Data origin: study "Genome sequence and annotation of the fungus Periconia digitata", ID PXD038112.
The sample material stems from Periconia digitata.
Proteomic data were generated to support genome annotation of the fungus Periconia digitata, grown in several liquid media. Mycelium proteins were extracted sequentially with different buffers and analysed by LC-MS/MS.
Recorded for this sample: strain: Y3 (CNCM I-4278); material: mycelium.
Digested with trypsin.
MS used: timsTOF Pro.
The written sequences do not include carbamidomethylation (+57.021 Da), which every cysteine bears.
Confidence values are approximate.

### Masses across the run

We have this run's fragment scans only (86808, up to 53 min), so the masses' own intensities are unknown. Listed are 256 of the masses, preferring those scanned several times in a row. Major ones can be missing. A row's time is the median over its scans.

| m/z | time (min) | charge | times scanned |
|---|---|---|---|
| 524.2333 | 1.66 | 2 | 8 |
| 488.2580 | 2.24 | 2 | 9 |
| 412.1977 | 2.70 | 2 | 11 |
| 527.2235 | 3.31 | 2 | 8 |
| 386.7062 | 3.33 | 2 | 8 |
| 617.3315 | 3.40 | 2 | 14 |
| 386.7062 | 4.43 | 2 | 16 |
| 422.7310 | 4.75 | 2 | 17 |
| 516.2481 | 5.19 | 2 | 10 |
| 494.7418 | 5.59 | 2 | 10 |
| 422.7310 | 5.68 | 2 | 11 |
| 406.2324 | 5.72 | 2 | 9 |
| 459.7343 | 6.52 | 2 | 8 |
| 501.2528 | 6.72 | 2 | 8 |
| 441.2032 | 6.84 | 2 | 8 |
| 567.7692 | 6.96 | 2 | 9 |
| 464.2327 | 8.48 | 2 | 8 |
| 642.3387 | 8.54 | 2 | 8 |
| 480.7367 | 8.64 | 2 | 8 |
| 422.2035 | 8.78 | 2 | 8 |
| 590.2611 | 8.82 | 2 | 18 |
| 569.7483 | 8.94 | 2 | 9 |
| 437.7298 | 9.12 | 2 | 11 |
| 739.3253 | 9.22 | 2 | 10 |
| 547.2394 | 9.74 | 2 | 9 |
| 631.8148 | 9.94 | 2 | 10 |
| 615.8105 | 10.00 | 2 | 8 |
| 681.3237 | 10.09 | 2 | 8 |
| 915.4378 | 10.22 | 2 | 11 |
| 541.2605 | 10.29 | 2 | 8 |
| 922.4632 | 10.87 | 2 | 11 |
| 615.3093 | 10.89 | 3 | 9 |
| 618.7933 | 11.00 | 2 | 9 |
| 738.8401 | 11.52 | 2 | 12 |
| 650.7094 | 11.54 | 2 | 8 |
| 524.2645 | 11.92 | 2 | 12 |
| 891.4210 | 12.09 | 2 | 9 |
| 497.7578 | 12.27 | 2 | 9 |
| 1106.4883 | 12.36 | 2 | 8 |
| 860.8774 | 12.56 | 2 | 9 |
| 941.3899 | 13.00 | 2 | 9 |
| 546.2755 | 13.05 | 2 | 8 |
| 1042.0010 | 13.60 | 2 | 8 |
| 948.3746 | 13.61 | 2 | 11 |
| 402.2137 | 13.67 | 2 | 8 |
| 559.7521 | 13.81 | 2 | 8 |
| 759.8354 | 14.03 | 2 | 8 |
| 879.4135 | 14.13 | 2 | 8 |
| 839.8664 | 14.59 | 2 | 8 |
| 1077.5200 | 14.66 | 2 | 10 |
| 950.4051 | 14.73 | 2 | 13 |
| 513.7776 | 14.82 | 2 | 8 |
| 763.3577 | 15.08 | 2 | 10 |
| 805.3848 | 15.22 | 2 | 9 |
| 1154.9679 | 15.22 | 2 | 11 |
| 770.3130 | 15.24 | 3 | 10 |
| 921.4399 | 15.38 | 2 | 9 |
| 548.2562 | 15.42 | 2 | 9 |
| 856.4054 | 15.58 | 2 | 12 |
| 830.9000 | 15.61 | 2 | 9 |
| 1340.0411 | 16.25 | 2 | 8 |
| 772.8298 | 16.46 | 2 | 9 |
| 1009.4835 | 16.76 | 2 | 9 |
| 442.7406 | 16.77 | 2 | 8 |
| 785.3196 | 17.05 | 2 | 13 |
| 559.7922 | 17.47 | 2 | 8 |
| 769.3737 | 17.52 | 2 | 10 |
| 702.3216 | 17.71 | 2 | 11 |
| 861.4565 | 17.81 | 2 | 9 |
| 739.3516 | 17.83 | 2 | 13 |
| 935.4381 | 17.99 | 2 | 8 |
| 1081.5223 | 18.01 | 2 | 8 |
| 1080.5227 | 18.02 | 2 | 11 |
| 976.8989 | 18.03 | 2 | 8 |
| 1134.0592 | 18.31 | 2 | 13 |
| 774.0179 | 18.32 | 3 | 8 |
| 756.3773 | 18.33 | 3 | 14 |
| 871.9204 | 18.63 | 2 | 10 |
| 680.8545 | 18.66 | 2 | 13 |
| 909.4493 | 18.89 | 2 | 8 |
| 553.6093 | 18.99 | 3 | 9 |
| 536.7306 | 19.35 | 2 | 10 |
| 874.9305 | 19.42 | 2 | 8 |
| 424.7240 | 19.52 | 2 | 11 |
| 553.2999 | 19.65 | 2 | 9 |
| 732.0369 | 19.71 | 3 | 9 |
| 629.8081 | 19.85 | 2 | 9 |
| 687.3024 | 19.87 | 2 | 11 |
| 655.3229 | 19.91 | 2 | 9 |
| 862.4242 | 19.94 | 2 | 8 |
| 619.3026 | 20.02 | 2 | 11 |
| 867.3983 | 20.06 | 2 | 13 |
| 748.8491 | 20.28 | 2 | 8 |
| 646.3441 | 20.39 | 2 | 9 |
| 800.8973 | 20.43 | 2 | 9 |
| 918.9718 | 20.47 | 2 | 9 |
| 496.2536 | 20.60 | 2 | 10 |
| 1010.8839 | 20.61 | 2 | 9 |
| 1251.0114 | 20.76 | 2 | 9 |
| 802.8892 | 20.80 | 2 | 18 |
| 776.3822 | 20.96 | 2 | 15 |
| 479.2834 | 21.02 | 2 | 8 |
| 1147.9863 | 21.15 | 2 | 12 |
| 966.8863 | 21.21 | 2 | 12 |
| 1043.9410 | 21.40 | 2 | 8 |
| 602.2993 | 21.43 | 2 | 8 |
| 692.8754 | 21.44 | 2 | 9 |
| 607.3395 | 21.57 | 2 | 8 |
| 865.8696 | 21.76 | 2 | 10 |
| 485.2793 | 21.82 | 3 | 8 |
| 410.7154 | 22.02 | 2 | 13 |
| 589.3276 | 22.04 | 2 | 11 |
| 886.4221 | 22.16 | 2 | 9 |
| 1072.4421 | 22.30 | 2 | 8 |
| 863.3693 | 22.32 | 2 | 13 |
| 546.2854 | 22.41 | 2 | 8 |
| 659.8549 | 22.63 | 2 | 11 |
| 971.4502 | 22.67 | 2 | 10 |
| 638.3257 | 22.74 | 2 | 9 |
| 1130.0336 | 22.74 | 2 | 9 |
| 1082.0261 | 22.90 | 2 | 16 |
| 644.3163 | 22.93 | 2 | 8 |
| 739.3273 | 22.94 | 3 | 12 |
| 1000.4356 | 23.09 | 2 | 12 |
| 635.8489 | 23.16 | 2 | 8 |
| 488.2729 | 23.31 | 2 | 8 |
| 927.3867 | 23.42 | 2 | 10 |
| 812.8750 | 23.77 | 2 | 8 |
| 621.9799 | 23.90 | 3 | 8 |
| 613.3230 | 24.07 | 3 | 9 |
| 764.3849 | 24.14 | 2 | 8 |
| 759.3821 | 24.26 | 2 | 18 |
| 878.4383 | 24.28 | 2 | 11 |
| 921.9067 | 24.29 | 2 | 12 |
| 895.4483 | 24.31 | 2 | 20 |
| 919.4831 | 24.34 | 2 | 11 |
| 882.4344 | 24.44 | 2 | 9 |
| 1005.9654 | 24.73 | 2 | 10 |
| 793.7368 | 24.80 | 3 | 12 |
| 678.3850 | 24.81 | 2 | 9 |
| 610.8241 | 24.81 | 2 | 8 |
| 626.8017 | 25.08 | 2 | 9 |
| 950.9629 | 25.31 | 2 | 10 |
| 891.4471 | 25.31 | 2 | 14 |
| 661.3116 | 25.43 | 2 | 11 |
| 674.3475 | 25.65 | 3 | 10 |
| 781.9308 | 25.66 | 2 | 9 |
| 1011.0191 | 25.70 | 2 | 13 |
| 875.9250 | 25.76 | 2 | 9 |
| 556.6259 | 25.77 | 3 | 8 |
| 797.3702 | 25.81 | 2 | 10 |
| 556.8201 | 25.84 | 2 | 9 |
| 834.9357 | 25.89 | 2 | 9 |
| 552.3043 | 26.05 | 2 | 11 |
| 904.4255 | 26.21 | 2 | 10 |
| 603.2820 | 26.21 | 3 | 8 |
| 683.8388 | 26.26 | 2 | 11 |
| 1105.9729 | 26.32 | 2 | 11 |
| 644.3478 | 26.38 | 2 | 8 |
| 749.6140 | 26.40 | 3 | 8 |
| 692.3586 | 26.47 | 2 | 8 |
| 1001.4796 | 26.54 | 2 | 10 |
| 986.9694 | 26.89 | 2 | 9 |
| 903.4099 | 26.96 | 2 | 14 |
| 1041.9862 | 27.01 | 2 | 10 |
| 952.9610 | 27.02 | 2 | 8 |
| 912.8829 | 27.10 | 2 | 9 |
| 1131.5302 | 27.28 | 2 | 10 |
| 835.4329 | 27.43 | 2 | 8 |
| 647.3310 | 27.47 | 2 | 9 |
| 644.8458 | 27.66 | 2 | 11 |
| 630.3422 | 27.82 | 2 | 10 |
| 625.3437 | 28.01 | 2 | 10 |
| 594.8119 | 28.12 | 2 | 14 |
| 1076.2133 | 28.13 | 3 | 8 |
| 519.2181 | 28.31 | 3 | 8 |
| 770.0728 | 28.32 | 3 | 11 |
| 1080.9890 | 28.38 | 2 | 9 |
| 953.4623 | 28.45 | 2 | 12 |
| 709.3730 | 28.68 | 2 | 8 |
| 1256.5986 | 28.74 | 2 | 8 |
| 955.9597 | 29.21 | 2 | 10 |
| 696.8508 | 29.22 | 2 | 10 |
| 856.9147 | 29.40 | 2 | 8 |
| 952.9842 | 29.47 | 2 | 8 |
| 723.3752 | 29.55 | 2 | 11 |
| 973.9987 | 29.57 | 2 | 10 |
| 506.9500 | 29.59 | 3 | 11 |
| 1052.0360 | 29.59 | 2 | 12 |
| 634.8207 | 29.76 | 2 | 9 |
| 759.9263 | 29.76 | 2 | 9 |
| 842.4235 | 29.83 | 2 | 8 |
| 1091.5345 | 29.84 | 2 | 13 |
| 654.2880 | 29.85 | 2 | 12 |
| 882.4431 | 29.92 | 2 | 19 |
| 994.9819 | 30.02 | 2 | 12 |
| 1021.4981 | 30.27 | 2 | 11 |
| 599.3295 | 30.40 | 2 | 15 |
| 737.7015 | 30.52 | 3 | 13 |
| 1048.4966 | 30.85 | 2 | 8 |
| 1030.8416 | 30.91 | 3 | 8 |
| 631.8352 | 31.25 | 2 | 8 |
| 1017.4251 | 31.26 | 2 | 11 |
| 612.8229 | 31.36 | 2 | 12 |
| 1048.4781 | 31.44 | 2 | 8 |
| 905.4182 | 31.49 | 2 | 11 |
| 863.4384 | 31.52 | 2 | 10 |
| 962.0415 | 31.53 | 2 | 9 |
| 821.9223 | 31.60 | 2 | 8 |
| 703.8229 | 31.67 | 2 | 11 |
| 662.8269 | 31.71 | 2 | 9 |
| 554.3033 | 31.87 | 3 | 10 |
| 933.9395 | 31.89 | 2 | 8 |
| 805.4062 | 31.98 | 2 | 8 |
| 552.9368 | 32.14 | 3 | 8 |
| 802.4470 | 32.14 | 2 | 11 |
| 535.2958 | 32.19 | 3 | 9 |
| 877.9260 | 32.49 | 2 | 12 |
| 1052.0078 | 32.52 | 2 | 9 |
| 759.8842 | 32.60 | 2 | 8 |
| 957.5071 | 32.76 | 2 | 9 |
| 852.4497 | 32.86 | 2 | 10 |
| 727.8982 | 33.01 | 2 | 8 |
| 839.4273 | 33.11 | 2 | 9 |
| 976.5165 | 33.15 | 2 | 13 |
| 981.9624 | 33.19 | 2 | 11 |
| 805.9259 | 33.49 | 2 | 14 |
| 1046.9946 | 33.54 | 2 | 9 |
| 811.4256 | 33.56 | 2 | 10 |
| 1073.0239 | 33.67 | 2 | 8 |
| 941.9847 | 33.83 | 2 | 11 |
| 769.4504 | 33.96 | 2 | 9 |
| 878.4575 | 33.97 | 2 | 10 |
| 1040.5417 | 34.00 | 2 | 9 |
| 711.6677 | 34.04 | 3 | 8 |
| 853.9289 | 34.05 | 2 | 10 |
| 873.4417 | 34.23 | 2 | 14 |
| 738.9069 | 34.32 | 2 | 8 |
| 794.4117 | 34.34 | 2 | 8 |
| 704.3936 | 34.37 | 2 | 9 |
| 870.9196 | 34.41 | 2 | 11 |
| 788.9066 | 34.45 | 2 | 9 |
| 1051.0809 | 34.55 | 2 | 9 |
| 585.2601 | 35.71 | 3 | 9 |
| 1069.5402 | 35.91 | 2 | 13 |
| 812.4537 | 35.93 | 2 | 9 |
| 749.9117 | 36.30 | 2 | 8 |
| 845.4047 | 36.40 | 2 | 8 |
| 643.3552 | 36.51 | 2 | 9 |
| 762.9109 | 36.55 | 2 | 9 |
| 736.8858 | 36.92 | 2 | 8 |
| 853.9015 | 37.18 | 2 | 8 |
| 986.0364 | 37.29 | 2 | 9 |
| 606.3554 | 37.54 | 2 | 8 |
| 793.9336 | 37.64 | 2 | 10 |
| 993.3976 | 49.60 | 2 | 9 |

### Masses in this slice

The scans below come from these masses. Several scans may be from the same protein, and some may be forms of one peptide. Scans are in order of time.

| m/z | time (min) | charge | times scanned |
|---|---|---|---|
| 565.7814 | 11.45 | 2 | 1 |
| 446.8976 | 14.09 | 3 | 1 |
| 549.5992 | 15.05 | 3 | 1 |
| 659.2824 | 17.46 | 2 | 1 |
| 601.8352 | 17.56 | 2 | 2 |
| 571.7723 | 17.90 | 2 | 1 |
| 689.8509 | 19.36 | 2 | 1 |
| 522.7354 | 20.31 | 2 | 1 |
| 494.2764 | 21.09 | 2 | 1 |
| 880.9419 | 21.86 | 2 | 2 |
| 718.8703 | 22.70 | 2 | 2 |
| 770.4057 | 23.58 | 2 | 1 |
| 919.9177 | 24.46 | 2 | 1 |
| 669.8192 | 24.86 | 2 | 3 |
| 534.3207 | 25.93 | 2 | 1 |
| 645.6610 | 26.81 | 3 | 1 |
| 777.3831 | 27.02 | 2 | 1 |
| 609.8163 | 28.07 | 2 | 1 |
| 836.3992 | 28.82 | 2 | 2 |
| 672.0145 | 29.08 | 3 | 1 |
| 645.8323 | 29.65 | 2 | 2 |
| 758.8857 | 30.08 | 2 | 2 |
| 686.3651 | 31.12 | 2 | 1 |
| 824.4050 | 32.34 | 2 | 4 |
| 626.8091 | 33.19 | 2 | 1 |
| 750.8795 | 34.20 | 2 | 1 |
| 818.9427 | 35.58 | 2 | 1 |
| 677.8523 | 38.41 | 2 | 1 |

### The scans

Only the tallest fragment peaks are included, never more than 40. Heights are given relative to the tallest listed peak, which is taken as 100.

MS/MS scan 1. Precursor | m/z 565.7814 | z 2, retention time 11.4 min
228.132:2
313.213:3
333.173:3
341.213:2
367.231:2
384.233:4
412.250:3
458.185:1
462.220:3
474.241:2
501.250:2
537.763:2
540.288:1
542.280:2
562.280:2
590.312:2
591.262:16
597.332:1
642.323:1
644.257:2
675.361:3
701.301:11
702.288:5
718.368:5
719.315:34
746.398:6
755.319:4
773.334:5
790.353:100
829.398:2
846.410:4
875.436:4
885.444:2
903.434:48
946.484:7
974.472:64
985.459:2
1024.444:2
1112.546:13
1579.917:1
Putative peptide: GVALAQEEGEK
Reliability: 99%
Alternatives: none in contention
Fragment annotation: 333.173 [y3 +GEK], 462.220 [y4 +E], 591.262 [y5 +E], 719.315 [y6 +Q], 790.353 [y7 +A], 903.434 [y8 +L], 974.472 [y9 +A], 228.132 [b3 +GVA], 341.213 [b4 +L], 412.250 [b5 +A], 701.301 [y6-H2O], 702.288 [y6-NH3], 773.334 [y7-NH3], 458.185 [internal AQEE]

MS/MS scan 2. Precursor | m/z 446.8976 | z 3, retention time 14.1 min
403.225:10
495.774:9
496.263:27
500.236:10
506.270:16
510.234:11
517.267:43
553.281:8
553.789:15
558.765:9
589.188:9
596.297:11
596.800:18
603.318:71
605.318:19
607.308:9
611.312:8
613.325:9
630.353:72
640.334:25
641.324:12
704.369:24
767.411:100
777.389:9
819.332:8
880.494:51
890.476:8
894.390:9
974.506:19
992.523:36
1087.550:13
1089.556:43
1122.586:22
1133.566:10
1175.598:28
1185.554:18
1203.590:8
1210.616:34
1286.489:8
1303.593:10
Putative peptide: ESNQLHLNVER
Reliability: 98%
Alternatives: none in contention
Fragment annotation: 403.225 [y3 +VER], 517.267 [y4 +N], 630.353 [y5 +L], 767.411 [y6 +H], 880.494 [y7 +L], 1122.586 [y9 +NQ], 605.318 [y10^2+ +S], 500.236 [y4-NH3], 613.325 [y5-NH3], 495.774 [y8-H2O^2+], 496.263 [y8-NH3^2+], 553.281 [y9-NH3^2+], 596.800 [y10-NH3^2+]

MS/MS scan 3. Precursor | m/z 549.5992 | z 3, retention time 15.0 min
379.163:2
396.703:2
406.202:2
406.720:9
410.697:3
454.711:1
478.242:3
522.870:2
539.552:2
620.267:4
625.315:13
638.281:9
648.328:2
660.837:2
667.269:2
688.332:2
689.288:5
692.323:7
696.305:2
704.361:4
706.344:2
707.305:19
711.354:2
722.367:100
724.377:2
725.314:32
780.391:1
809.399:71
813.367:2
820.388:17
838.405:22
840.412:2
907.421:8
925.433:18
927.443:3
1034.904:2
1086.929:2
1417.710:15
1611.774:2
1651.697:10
Putative peptide: TNHPTSSISPFETTK
Reliability: 90%
Alternatives: none in contention
Fragment annotation: 478.242 [y4], 625.315 [y5 +F], 722.367 [y6 +P], 809.399 [y7 +S], 638.281 [b6], 725.314 [b7 +S], 838.405 [b8 +I], 925.433 [b9 +S], 704.361 [y6-H2O], 620.267 [b6-H2O], 707.305 [b7-H2O], 820.388 [b8-H2O], 410.697 [b8-H2O^2+], 907.421 [b9-H2O], 454.711 [b9-NH3^2+]

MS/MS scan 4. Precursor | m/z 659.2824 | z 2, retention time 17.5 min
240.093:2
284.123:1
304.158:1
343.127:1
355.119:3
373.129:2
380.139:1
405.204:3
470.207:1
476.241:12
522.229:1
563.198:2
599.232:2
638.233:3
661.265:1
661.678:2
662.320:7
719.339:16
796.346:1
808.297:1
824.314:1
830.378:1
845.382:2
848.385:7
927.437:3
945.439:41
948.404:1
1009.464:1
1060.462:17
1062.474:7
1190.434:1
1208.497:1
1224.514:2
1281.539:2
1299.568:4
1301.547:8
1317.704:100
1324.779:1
Putative peptide: EQDPEGWATER
Reliability: 99%
Alternatives: none in contention
Fragment annotation: 304.158 [y2 +ER], 405.204 [y3 +T], 476.241 [y4 +A], 662.320 [y5 +W], 719.339 [y6 +G], 848.385 [y7 +E], 945.439 [y8 +P], 1060.462 [y9 +D], 373.129 [b3 +EQD], 599.232 [b5 +PE], 830.378 [y7-H2O], 927.437 [y8-H2O], 522.229 [y9-NH3^2+], 240.093 [b2-H2O], 355.119 [b3-H2O], 638.233 [b6-H2O], 824.314 [b7-H2O], 284.123 [internal PEG]

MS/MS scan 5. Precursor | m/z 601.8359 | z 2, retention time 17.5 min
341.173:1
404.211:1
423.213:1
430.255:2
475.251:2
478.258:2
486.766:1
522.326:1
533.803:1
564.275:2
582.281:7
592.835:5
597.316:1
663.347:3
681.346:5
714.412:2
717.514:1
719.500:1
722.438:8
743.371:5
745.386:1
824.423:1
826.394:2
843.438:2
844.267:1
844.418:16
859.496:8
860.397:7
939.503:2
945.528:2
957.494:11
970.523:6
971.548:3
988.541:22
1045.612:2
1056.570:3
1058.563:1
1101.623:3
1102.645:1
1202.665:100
Putative peptide: TLEHTVYLVK
Reliability: 99%
Alternatives: none in contention
Fragment annotation: 522.326 [y4], 722.438 [y6 +TV], 859.496 [y7 +H], 430.255 [y7^2+], 988.541 [y8 +E], 1101.623 [y9 +L], 582.281 [b5], 681.346 [b6 +V], 341.173 [b6^2+], 844.418 [b7 +Y], 957.494 [b8 +L], 1056.570 [b9 +V], 970.523 [y8-H2O], 564.275 [b5-H2O], 663.347 [b6-H2O], 826.394 [b7-H2O], 939.503 [b8-H2O], 592.835 [parent-H2O^2+], 1202.665 [parent]

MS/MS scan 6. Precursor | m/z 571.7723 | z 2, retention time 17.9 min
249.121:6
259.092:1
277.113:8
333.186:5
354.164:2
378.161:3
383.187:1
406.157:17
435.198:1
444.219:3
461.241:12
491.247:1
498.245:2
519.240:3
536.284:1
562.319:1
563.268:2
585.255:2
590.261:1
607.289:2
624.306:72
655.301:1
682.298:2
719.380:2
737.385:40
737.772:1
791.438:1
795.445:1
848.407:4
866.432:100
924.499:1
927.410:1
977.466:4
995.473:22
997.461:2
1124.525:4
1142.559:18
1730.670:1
Putative peptide: FEEIYQASR
Reliability: 99%
Alternatives: none in contention
Fragment annotation: 333.186 [y3 +ASR], 461.241 [y4 +Q], 624.306 [y5 +Y], 737.385 [y6 +I], 866.432 [y7 +E], 995.473 [y8 +E], 498.245 [y8^2+], 277.113 [b2 +FE], 406.157 [b3 +E], 519.240 [b4 +I], 682.298 [b5 +Y], 444.219 [y4-NH3], 607.289 [y5-NH3], 719.380 [y6-H2O], 848.407 [y7-H2O], 977.466 [y8-H2O], 249.121 [a2], 378.161 [a3], 491.247 [a4], 563.268 [parent-NH3^2+], 259.092 [internal EE]

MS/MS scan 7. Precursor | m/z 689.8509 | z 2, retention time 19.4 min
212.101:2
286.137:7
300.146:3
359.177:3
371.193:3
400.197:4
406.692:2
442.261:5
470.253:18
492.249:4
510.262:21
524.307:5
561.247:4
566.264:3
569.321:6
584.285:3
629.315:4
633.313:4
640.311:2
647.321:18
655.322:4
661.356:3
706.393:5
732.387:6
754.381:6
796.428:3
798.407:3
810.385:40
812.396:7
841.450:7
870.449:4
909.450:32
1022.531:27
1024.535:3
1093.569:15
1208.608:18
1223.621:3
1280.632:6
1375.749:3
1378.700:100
Putative peptide: VADALVYHPSVAH
Reliability: 99%
Alternatives: none in contention
Fragment annotation: 510.262 [y5], 647.321 [y6 +H], 810.385 [y7 +Y], 909.450 [y8 +V], 1022.531 [y9 +L], 1093.569 [y10 +A], 286.137 [b3 +VAD], 470.253 [b5 +AL], 569.321 [b6 +V], 732.387 [b7 +Y], 1223.621 [b12], 492.249 [y5-H2O], 629.315 [y6-H2O], 442.261 [a5], 1378.700 [parent], 400.197 [internal VYH]

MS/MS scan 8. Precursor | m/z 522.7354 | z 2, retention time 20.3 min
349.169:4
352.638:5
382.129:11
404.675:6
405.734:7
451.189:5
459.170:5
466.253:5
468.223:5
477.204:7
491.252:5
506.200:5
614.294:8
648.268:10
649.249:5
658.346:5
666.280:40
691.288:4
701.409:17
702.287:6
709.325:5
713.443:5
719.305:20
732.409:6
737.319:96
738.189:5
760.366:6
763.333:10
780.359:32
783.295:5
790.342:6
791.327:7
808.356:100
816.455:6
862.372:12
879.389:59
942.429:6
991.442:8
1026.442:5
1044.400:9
Putative peptide: EHDLGNAAAF
Reliability: 99%
Alternatives: none in contention
Fragment annotation: 382.129 [b3 +EHD], 666.280 [b6 +LGN], 737.319 [b7 +A], 808.356 [b8 +A], 404.675 [b8^2+], 879.389 [b9 +A], 760.366 [y8-H2O], 477.204 [b4-H2O], 648.268 [b6-H2O], 649.249 [b6-NH3], 719.305 [b7-H2O], 790.342 [b8-H2O], 791.327 [b8-NH3], 862.372 [b9-NH3], 709.325 [a7], 780.359 [a8]

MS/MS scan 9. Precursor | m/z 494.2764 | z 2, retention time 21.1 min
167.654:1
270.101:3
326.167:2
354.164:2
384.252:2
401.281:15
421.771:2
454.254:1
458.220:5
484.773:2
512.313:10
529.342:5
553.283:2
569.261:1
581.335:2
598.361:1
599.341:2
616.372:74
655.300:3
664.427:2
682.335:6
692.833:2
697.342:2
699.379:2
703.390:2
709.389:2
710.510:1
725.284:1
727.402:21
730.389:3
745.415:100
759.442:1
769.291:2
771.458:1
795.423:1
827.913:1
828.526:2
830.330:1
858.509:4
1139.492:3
Putative peptide: EIESQLLR
Reliability: 99%
Alternatives: none in contention
Fragment annotation: 401.281 [y3 +LLR], 529.342 [y4 +Q], 616.372 [y5 +S], 745.415 [y6 +E], 858.509 [y7 +I], 384.252 [y3-NH3], 512.313 [y4-NH3], 598.361 [y5-H2O], 599.341 [y5-NH3], 727.402 [y6-H2O], 354.164 [b3-H2O], 569.261 [b5-H2O], 682.335 [b6-H2O], 795.423 [b7-H2O], 458.220 [internal IESQ]

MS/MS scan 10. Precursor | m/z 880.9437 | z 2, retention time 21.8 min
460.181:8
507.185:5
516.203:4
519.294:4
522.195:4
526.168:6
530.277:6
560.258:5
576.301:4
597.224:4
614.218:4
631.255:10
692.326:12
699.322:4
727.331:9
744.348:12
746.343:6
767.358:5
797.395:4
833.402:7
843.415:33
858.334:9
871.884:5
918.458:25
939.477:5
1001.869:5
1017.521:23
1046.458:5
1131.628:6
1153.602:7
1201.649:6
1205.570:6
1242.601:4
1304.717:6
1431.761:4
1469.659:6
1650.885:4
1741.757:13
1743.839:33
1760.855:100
Putative peptide: SNQETAIVIDNGSSAVR
Reliability: 90%
Alternatives: none in contention
Fragment annotation: 519.294 [y5], 576.301 [y6 +G], 918.458 [y9 +IDN], 1017.521 [y10 +V], 1201.649 [y12 +AI], 1431.761 [y14 +ET], 631.255 [b6], 744.348 [b7 +I], 843.415 [b8 +V], 1242.601 [b12], 727.331 [b7-NH3], 939.477 [b9-NH3], 1469.659 [b15-H2O]

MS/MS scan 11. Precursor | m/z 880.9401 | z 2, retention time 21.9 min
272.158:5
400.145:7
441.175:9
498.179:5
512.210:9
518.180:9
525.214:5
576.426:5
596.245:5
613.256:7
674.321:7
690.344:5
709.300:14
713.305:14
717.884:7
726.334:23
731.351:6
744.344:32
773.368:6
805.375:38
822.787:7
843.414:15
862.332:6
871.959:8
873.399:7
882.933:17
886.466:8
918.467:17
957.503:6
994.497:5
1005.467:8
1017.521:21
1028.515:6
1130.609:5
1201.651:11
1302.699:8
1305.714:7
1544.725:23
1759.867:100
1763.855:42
Same precursor as scan 10 and at about the same time. Recurring here: scan 10's b7, b8, y9, y10 and y12.
Putative peptide: SNQETAIVIDNGSSAVR
Reliability: 90%
Alternatives: none in contention
Fragment annotation: 690.344 [y7], 805.375 [y8 +D], 918.467 [y9 +I], 1017.521 [y10 +V], 1130.609 [y11 +I], 1201.651 [y12 +A], 1302.699 [y13 +T], 744.344 [b7], 843.414 [b8 +V], 441.175 [b4-H2O], 613.256 [b6-H2O], 726.334 [b7-H2O]

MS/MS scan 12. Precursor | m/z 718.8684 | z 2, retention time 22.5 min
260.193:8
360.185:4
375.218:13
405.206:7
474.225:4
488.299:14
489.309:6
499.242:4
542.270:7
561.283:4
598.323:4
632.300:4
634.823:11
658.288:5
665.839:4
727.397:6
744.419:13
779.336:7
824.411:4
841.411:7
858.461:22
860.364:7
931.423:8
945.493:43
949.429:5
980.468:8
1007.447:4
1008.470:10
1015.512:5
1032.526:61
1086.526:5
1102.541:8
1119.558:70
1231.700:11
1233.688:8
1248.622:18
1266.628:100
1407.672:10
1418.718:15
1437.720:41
Putative peptide: AVFSSSNQQIDIK
Reliability: 99%
Alternatives: none in contention
Fragment annotation: 260.193 [y2 +IK], 375.218 [y3 +D], 488.299 [y4 +I], 744.419 [y6 +QQ], 858.461 [y7 +N], 945.493 [y8 +S], 1032.526 [y9 +S], 1119.558 [y10 +S], 1266.628 [y11 +F], 405.206 [b4], 949.429 [b9], 727.397 [y6-NH3], 1015.512 [y9-NH3], 1102.541 [y10-NH3], 1248.622 [y11-H2O], 474.225 [b5-H2O], 931.423 [b9-H2O]

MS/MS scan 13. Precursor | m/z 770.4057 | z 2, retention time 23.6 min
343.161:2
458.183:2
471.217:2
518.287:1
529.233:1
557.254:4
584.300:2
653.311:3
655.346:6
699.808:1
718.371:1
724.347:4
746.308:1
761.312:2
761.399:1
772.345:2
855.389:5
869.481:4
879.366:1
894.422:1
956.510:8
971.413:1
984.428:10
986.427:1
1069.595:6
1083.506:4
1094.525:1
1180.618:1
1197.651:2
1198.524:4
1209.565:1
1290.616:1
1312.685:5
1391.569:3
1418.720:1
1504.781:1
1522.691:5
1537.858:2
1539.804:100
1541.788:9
Putative peptide: NLDQISTLHETIR
Reliability: 99%
Alternatives: none in contention
Fragment annotation: 518.287 [y4], 655.346 [y5 +H], 869.481 [y7 +TL], 956.510 [y8 +S], 1069.595 [y9 +I], 1197.651 [y10 +Q], 1312.685 [y11 +D], 343.161 [b3 +NLD], 471.217 [b4 +Q], 584.300 [b5 +I], 1180.618 [y10-NH3], 761.399 [parent-H2O^2+], 1539.804 [parent]
Apparently also in the isolation window: AAAEDVEMADVEYK (2+, m/z 770.84): 458.183 [b5], 557.254 [b6], 653.311 [y5], 724.347 [y6], 855.389 [y7], 984.428 [y8], 1198.524 [y10]

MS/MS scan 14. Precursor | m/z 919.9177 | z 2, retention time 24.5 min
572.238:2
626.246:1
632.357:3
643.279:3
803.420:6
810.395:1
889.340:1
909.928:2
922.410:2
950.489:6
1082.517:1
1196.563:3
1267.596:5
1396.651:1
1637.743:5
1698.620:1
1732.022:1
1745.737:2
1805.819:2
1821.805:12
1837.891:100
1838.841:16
Putative peptide: SNQNQADMFGNTDAVVK
Reliability: 90%
Alternatives: none in contention
Fragment annotation: 632.357 [y6], 803.420 [y8 +GN], 950.489 [y9 +F], 1196.563 [y11 +DM], 1267.596 [y12 +A], 1637.743 [y15 +QNQ], 572.238 [b5], 643.279 [b6 +A], 889.340 [b8 +DM], 626.246 [b6-NH3]

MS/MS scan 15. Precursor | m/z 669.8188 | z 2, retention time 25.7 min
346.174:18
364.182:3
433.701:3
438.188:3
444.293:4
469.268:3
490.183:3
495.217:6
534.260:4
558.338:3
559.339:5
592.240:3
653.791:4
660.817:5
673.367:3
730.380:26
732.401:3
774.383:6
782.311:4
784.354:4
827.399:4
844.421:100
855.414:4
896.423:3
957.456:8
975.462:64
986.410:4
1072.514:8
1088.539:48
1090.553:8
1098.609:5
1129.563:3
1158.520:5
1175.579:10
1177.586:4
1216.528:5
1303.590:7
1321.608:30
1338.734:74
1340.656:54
Putative peptide: YSLMNGDNGIVR
Reliability: 99%
Alternatives: none in contention
Fragment annotation: 444.293 [y4], 558.338 [y5 +N], 673.367 [y6 +D], 730.380 [y7 +G], 844.421 [y8 +N], 975.462 [y9 +M], 1088.539 [y10 +L], 1175.579 [y11 +S], 364.182 [b3 +YSL], 495.217 [b4 +M], 827.399 [y8-NH3], 957.456 [y9-H2O], 346.174 [b3-H2O], 592.240 [b5-NH3], 660.817 [parent-H2O^2+]

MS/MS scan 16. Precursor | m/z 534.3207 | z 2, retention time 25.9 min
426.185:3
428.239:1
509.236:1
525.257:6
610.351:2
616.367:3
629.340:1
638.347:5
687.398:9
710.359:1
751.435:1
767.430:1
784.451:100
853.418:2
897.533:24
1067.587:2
Putative peptide: AVLPAEQVLK
Reliability: 90%
Alternatives: none in contention
Fragment annotation: 616.367 [y5], 687.398 [y6 +A], 784.451 [y7 +P], 897.533 [y8 +L], 767.430 [y7-NH3], 638.347 [internal PAEQVL]

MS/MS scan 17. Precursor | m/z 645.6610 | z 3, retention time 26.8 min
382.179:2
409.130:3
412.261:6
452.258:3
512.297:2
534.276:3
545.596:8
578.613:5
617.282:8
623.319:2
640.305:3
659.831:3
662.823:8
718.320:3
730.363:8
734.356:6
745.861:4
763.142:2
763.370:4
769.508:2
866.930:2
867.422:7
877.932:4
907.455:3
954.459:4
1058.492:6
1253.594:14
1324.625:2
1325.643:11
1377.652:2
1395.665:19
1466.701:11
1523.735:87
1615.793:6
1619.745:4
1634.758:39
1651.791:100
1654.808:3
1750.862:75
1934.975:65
Putative peptide: ALVQGAAAADISHLPEDTR
Reliability: 99%
Alternatives: none in contention
Fragment annotation: 617.282 [y5], 730.363 [y6 +L], 867.422 [y7 +H], 954.459 [y8 +S], 534.276 [y9^2+ +I], 1253.594 [y11 +AD], 1324.625 [y12 +A], 662.823 [y12^2+], 1395.665 [y13 +A], 1466.701 [y14 +A], 1523.735 [y15 +G], 1651.791 [y16 +Q], 1750.862 [y17 +V], 412.261 [b4], 1377.652 [y13-H2O], 1634.758 [y16-NH3], 866.930 [y17-H2O^2+], 452.258 [b5-NH3], 1934.975 [parent]

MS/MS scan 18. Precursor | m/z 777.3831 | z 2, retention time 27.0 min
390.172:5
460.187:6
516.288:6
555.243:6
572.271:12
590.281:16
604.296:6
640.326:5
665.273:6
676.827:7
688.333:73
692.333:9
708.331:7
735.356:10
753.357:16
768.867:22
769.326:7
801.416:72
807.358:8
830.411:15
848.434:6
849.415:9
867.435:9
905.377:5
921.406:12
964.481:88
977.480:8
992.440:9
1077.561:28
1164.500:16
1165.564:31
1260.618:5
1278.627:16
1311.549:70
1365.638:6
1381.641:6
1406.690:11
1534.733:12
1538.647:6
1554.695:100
Putative peptide: FQNSLYLGDVQNR
Reliability: 99%
Alternatives: none in contention
Fragment annotation: 516.288 [y4], 688.333 [y6 +GD], 801.416 [y7 +L], 964.481 [y8 +Y], 1077.561 [y9 +L], 1278.627 [y11 +NS], 1406.690 [y12 +Q], 390.172 [b3 +FQN], 590.281 [b5 +SL], 753.357 [b6 +Y], 1260.618 [y11-H2O], 460.187 [b4-NH3], 572.271 [b5-H2O], 848.434 [b7-H2O], 849.415 [b7-NH3], 768.867 [parent-NH3^2+]

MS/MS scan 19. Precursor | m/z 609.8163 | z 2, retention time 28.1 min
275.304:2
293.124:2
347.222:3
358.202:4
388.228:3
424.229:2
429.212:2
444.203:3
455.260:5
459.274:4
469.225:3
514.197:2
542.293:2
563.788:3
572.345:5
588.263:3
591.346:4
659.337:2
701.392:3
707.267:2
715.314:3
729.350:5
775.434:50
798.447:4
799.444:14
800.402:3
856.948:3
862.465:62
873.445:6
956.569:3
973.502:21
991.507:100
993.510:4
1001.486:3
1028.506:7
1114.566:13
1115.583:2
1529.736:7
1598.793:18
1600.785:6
Putative peptide: NIESPSMLSLK
Reliability: 99%
Alternatives: none in contention
Fragment annotation: 347.222 [y3 +SLK], 591.346 [y5 +ML], 775.434 [y7 +PS], 388.228 [y7^2+], 862.465 [y8 +S], 991.507 [y9 +E], 444.203 [b4], 973.502 [y9-H2O], 429.212 [internal PSML]
Apparently also in the isolation window: LLANGDKWEPEIAAAAR (3+, m/z 608.98): 572.345 [y6], 701.392 [y7], 798.447 [y8], 1598.793 [y15]

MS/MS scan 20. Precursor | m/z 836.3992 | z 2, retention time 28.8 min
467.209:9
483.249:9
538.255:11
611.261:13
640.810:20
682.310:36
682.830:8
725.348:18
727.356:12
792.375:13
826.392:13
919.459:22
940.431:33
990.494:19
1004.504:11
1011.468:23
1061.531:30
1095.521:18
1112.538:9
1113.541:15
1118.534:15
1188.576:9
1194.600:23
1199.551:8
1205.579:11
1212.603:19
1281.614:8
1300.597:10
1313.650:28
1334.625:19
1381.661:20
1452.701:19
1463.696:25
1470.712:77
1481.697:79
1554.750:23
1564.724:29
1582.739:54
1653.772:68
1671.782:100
Putative peptide: NSPLAADHIAAGSFETA
Reliability: 99%
Alternatives: none in contention
Fragment annotation: 467.209 [y4], 611.261 [y6 +GS], 682.310 [y7 +A], 1470.712 [y15], 483.249 [b5], 919.459 [b9], 990.494 [b10 +A], 1061.531 [b11 +A], 1118.534 [b12 +G], 1205.579 [b13 +S], 1481.697 [b15 +FE], 1582.739 [b16 +T], 1452.701 [y15-H2O], 1188.576 [b13-NH3], 1334.625 [b14-H2O], 1463.696 [b15-H2O], 1564.724 [b16-H2O], 1554.750 [a16], 1671.782 [parent]

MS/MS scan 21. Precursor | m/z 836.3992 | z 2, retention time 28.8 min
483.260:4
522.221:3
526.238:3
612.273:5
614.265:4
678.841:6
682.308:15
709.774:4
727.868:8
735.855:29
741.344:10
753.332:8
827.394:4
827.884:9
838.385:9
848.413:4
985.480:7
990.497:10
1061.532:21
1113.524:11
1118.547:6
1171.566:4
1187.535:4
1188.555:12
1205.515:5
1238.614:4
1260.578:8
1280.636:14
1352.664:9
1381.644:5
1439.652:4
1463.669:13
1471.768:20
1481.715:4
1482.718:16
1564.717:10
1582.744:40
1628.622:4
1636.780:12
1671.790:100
The same precursor as scan 20 and at about the same time. Recurring here: scan 20's b5, b10, b11, b12, b15, b16 and y7.
Putative peptide: NSPLAADHIAAGSFETA
Reliability: 99%
Alternatives: none in contention
Fragment annotation: 682.308 [y7], 753.332 [y8 +A], 1260.578 [y13], 735.855 [y15^2+ +PL], 483.260 [b5], 990.497 [b10], 1061.532 [b11 +A], 1118.547 [b12 +G], 1352.664 [b14 +SF], 1481.715 [b15 +E], 741.344 [b15^2+], 1582.744 [b16 +T], 848.413 [y9-H2O], 985.480 [y10-H2O], 1188.555 [b13-NH3], 1463.669 [b15-H2O], 1564.717 [b16-H2O], 827.394 [parent-H2O^2+], 827.884 [parent-NH3^2+], 1671.790 [parent]

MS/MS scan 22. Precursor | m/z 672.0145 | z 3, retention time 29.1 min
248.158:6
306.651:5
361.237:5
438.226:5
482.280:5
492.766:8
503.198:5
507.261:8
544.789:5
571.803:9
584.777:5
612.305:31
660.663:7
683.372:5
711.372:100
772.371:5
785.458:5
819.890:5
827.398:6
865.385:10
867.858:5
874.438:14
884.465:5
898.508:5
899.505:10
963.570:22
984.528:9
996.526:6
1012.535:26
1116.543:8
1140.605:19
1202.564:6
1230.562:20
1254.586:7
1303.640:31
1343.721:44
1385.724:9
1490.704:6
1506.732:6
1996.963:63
Putative peptide: ERPASAVYQNNLFYITK
Reliability: 98%
Alternatives: none in contention
Fragment annotation: 248.158 [y2 +TK], 361.237 [y3 +I], 898.508 [y7], 1012.535 [y8 +N], 1140.605 [y9 +Q], 1303.640 [y10 +Y], 612.305 [b6], 306.651 [b6^2+], 711.372 [b7 +V], 874.438 [b8 +Y], 1116.543 [b10 +QN], 1230.562 [b11 +N], 1490.704 [b13 +LF], 827.398 [b14^2+ +Y], 1385.724 [y11-NH3]

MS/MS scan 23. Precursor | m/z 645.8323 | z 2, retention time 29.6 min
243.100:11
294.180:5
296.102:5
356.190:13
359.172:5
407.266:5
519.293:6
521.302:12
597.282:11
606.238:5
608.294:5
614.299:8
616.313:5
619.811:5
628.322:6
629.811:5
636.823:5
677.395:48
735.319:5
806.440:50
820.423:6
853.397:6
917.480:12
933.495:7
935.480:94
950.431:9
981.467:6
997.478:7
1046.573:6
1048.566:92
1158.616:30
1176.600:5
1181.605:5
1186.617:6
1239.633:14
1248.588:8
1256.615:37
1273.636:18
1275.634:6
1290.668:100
Putative peptide: NQLEEGVNLFK
Reliability: 99%
Alternatives: none in contention
Fragment annotation: 294.180 [y2 +FK], 407.266 [y3 +L], 521.302 [y4 +N], 677.395 [y6 +GV], 806.440 [y7 +E], 935.480 [y8 +E], 1048.566 [y9 +L], 356.190 [b3 +NQL], 997.478 [b9], 917.480 [y8-H2O], 1158.616 [y10-H2O], 636.823 [parent-H2O^2+], 1290.668 [parent]

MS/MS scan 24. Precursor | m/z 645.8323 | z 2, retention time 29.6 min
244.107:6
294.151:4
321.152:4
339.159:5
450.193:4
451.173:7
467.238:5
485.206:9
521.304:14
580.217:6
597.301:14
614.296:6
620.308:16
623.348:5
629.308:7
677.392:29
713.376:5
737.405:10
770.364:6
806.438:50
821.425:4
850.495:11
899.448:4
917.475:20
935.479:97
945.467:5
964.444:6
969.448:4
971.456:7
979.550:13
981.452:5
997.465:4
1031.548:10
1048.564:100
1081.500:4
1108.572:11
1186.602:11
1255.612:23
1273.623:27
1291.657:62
Same precursor as scan 23 and at about the same time. Recurring here: that scan's y4, y6, y7, y8 and y9.
Putative peptide: NQLEEGVNLFK
Reliability: 99%
Alternatives: none in contention
Fragment annotation: 521.304 [y4], 677.392 [y6 +GV], 806.438 [y7 +E], 935.479 [y8 +E], 1048.564 [y9 +L], 770.364 [b7], 917.475 [y8-H2O]

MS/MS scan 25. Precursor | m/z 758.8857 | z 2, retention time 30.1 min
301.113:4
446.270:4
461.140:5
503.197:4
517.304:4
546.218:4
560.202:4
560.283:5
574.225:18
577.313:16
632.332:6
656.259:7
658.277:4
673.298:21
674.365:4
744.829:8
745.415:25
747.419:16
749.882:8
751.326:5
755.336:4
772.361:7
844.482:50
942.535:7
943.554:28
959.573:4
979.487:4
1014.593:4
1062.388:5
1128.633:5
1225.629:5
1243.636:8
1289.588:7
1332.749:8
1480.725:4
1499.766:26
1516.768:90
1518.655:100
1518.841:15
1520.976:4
Putative peptide: LCDNAVVLDATGIR
Reliability: 99%
Alternatives: none in contention
Fragment annotation: 446.270 [y4], 517.304 [y5 +A], 632.332 [y6 +D], 745.415 [y7 +L], 844.482 [y8 +V], 943.554 [y9 +V], 1014.593 [y10 +A], 1128.633 [y11 +N], 574.225 [b5], 673.298 [b6 +V], 772.361 [b7 +V], 656.259 [b6-NH3], 755.336 [b7-NH3], 749.882 [parent-H2O^2+], 1516.768 [parent], 301.113 [internal DNA], 461.140 [internal CDNA]

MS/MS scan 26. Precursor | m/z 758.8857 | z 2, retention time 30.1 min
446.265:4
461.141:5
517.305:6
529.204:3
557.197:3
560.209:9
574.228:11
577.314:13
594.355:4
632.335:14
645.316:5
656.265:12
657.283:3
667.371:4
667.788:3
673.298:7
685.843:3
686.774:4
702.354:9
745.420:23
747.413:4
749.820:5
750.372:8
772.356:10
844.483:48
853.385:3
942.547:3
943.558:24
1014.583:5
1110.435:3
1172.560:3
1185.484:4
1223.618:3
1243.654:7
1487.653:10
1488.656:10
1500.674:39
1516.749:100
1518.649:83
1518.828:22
The same precursor as scan 25 and at about the same time. Recurring here: that scan's b7, y4, y5, y6, y7, y8, y9 and y10.
Putative peptide: LCDNAVVLDATGIR
Reliability: 99%
Alternatives: none in contention
Fragment annotation: 446.265 [y4], 517.305 [y5 +A], 632.335 [y6 +D], 745.420 [y7 +L], 844.483 [y8 +V], 943.558 [y9 +V], 1014.583 [y10 +A], 1243.654 [y12 +DN], 702.354 [y13^2+ +C], 574.228 [b5], 673.298 [b6 +V], 772.356 [b7 +V], 1172.560 [b11], 557.197 [b5-NH3], 656.265 [b6-NH3], 750.372 [parent-NH3^2+], 461.141 [internal CDNA]

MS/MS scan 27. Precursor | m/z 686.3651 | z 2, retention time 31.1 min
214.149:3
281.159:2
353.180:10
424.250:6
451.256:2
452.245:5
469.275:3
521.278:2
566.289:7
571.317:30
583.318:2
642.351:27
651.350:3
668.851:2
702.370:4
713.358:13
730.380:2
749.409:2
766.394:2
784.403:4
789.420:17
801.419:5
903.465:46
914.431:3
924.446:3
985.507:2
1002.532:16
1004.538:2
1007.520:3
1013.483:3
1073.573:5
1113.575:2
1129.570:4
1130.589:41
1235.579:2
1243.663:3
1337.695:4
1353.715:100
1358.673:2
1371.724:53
Putative peptide: QIGAVNFAPLEGR
Reliability: 99%
Alternatives: none in contention
Fragment annotation: 571.317 [y5], 642.351 [y6 +A], 789.420 [y7 +F], 903.465 [y8 +N], 1002.532 [y9 +V], 1073.573 [y10 +A], 1130.589 [y11 +G], 1243.663 [y12 +I], 469.275 [b5], 583.318 [b6 +N], 730.380 [b7 +F], 801.419 [b8 +A], 985.507 [y9-NH3], 1113.575 [y11-NH3], 281.159 [b3-H2O], 353.180 [b4-NH3], 566.289 [b6-NH3], 713.358 [b7-NH3], 784.403 [b8-NH3], 1371.724 [parent]

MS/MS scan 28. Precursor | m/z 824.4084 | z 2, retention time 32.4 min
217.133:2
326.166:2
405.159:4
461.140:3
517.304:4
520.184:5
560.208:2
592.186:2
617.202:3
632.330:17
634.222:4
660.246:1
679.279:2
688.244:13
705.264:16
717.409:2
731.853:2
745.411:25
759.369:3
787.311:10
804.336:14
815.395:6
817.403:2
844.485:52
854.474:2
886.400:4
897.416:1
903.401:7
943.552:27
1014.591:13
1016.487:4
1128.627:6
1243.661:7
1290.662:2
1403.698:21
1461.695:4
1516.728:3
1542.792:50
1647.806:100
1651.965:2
Compared with scan 25, this peptide measures about 131.05 Da heavier. Shared peaks include scan 25's y5, y6, y7, y8, y9, y10 and y11. Shifted by that mass: scan 25's b5 to 705.264 (b6 here), b6 to 804.336 (b7 here), b7 to 903.401 (b8 here).
Putative peptide: MLCDNAVVLDATGIR
Reliability: 99%
Alternatives: none in contention
Fragment annotation: 517.304 [y5], 632.330 [y6 +D], 745.411 [y7 +L], 844.485 [y8 +V], 943.552 [y9 +V], 1014.591 [y10 +A], 1128.627 [y11 +N], 1243.661 [y12 +D], 1403.698 [y13 +C], 405.159 [b3 +MLC], 520.184 [b4 +D], 634.222 [b5 +N], 705.264 [b6 +A], 804.336 [b7 +V], 903.401 [b8 +V], 1016.487 [b9 +L], 617.202 [b5-NH3], 688.244 [b6-NH3], 787.311 [b7-NH3], 217.133 [a2], 815.395 [parent-H2O^2+], 1647.806 [parent], 461.140 [internal CDNA]

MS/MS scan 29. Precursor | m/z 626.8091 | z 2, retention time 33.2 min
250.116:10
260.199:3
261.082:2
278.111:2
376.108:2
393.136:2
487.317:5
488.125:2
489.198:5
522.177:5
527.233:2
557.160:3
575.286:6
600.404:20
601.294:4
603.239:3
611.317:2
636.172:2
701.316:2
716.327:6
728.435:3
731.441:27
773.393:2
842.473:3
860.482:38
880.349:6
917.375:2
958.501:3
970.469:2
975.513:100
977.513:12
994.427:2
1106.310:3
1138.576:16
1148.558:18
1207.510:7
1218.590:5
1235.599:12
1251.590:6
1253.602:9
Putative peptide: NYDEMLNIIK
Reliability: 99%
Alternatives: none in contention
Fragment annotation: 260.199 [y2 +IK], 487.317 [y4 +NI], 600.404 [y5 +L], 731.441 [y6 +M], 860.482 [y7 +E], 975.513 [y8 +D], 1138.576 [y9 +Y], 278.111 [b2 +NY], 393.136 [b3 +D], 522.177 [b4 +E], 880.349 [b7 +MLN], 842.473 [y7-H2O], 261.082 [b2-NH3], 376.108 [b3-NH3], 250.116 [a2], 489.198 [internal DEML]

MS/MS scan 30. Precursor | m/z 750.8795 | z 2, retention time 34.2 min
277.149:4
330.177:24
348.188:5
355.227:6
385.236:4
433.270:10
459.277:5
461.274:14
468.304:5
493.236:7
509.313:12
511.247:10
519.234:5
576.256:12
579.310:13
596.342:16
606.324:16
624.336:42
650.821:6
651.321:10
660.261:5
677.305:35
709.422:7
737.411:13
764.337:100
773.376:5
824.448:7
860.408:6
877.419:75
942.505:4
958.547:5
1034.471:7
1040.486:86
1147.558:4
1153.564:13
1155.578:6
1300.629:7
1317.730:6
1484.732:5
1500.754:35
Putative peptide: LSFLYLSTGDQEK
Reliability: 99%
Alternatives: none in contention
Fragment annotation: 519.234 [y4], 576.256 [y5 +G], 677.305 [y6 +T], 764.337 [y7 +S], 877.419 [y8 +L], 1040.486 [y9 +Y], 1153.564 [y10 +L], 1300.629 [y11 +F], 650.821 [y11^2+], 348.188 [b3 +LSF], 461.274 [b4 +L], 624.336 [b5 +Y], 737.411 [b6 +L], 824.448 [b7 +S], 330.177 [b3-H2O], 606.324 [b5-H2O], 596.342 [a5], 709.422 [a6], 1500.754 [parent], 511.247 [internal SFLY]

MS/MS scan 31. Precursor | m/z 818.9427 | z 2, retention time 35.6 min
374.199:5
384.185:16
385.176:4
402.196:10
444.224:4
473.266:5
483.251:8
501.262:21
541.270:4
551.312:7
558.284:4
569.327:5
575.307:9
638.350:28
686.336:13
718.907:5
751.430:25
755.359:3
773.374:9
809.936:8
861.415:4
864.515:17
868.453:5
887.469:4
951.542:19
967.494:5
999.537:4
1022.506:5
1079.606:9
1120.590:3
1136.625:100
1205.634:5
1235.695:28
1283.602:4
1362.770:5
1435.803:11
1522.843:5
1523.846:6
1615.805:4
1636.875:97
Putative peptide: NSSLVGQSIISYLQK
Reliability: 99%
Alternatives: none in contention
Fragment annotation: 551.312 [y4], 638.350 [y5 +S], 751.430 [y6 +I], 864.515 [y7 +I], 951.542 [y8 +S], 1079.606 [y9 +Q], 1136.625 [y10 +G], 1235.695 [y11 +V], 1435.803 [y13 +SL], 1522.843 [y14 +S], 402.196 [b4], 501.262 [b5 +V], 558.284 [b6 +G], 686.336 [b7 +Q], 773.374 [b8 +S], 999.537 [b10 +II], 384.185 [b4-H2O], 385.176 [b4-NH3], 483.251 [b5-H2O], 755.359 [b8-H2O], 868.453 [b9-H2O], 374.199 [a4], 473.266 [a5], 809.936 [parent-H2O^2+], 1636.875 [parent], 1523.846 [y14 M+1]

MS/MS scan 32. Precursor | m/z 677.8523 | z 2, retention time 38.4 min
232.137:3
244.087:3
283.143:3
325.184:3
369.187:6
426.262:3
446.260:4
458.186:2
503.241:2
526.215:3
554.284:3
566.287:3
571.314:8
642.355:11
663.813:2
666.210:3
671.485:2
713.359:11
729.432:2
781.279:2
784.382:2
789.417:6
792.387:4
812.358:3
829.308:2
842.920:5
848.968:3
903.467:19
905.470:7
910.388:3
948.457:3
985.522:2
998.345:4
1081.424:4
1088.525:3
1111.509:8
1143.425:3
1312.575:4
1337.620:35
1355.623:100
Compared with scan 27, the neutral mass is about 17.03 Da lighter. The peaks in common include scan 27's y5, y6, y7 and y8. Moved by the same mass: scan 27's b6 to 566.287, b7 to 713.359, b8 to 784.382.
Putative peptide: [-17.0265]-QIGAVNFAPLEGR
Reliability: 90%
Alternatives: none in contention
Fragment annotation: 232.137 [y2 +GR], 571.314 [y5 +PLE], 642.355 [y6 +A], 789.417 [y7 +F], 903.467 [y8 +N], 566.287 [b6], 713.359 [b7 +F], 784.382 [b8 +A], 554.284 [y5-NH3], 985.522 [y9-NH3]

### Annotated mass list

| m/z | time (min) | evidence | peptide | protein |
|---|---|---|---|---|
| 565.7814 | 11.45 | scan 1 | GVALAQEEGEK | Peroxisomal biogenesis factor 11 (A0A9W4XNJ9) |
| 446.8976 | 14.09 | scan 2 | ESNQLHLNVER | Actin-like ATPase domain-containing protein (A0A9W4UPE7) |
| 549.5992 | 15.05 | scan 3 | TNHPTSSISPFETTK | Peroxisomal biogenesis factor 11 (A0A9W4XNJ9) |
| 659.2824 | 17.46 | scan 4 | EQDPEGWATER | Actin-like ATPase domain-containing protein (A0A9W4UPE7) |
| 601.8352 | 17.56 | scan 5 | TLEHTVYLVK | Coatomer subunit alpha (A0A9W4XRX3) |
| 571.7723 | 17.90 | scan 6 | FEEIYQASR | Coatomer subunit alpha (A0A9W4XRX3) |
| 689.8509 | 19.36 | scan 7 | VADALVYHPSVAH | Peroxisomal biogenesis factor 11 (A0A9W4XNJ9) |
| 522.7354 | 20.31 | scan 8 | EHDLGNAAAF | Actin-like ATPase domain-containing protein (A0A9W4UPE7) |
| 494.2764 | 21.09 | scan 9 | EIESQLLR | Actin-like ATPase domain-containing protein (A0A9W4UPE7) |
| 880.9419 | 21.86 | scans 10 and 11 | SNQETAIVIDNGSSAVR | Actin-like ATPase domain-containing protein (A0A9W4UPE7) |
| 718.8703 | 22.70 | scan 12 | AVFSSSNQQIDIK | Coatomer subunit alpha (A0A9W4XRX3) |
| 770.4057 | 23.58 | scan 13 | NLDQISTLHETIR | Coatomer subunit alpha (A0A9W4XRX3) |
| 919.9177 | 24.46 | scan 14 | SNQNQADMFGNTDAVVK | Coatomer subunit alpha (A0A9W4XRX3) |
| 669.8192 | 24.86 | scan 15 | YSLMNGDNGIVR | Coatomer subunit alpha (A0A9W4XRX3) |
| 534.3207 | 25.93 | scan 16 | AVLPAEQVLK | Actin-like ATPase domain-containing protein (A0A9W4UPE7) |
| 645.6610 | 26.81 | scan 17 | ALVQGAAAADISHLPEDTR | Coatomer subunit alpha (A0A9W4XRX3) |
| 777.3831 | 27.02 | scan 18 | FQNSLYLGDVQNR | Coatomer subunit alpha (A0A9W4XRX3) |
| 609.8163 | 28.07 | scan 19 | NIESPSMLSLK | Coatomer subunit alpha (A0A9W4XRX3) |
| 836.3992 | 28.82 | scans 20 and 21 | NSPLAADHIAAGSFETA | Coatomer subunit alpha (A0A9W4XRX3) |
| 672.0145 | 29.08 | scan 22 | ERPASAVYQNNLFYITK | Coatomer subunit alpha (A0A9W4XRX3) |
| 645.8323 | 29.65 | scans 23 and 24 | NQLEEGVNLFK | Coatomer subunit alpha (A0A9W4XRX3) |
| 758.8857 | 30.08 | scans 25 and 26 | LCDNAVVLDATGIR | Peroxisomal biogenesis factor 11 (A0A9W4XNJ9) |
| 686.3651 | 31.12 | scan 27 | QIGAVNFAPLEGR | Coatomer subunit alpha (A0A9W4XRX3) |
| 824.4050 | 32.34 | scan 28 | MLCDNAVVLDATGIR | Peroxisomal biogenesis factor 11 (A0A9W4XNJ9) |
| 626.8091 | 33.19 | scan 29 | NYDEMLNIIK | Coatomer subunit alpha (A0A9W4XRX3) |
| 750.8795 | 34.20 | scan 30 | LSFLYLSTGDQEK | Coatomer subunit alpha (A0A9W4XRX3) |
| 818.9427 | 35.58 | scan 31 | NSSLVGQSIISYLQK | Coatomer subunit alpha (A0A9W4XRX3) |
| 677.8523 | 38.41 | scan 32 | [-17.0265]-QIGAVNFAPLEGR | Coatomer subunit alpha (A0A9W4XRX3) |

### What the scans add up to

- Scans 1, 3, 7, 25, 26 and 28: 5 peptides of Peroxisomal biogenesis factor 11 (PDIGIT_LOCUS4686, A0A9W4XNJ9). These scans cover residues 2-14, 46-60, 110-124 and 162-172 of its 239 residues.
- Scans 2, 4, 8, 9, 10, 11 and 16: 6 peptides of Actin-like ATPase domain-containing protein (PDIGIT_LOCUS13669, A0A9W4UPE7). These scans cover residues 47-63, 462-472, 563-570, 609-619, 686-695 and 739-748 of its 748 residues.
- Scans 5, 6, 12, 13, 14, 15, 17, 18, 19, 20, 21, 22, 23, 24, 27, 29, 30, 31 and 32: 16 peptides of Coatomer subunit alpha (PDIGIT_LOCUS8396, A0A9W4XRX3). These scans cover residues 193-209, 333-349, 361-371, 438-450, 530-542, 564-585, 620-644, 716-728, 746-758, 916-932, 939-960, 1014-1024 and 1066-1084 of its 1223 residues.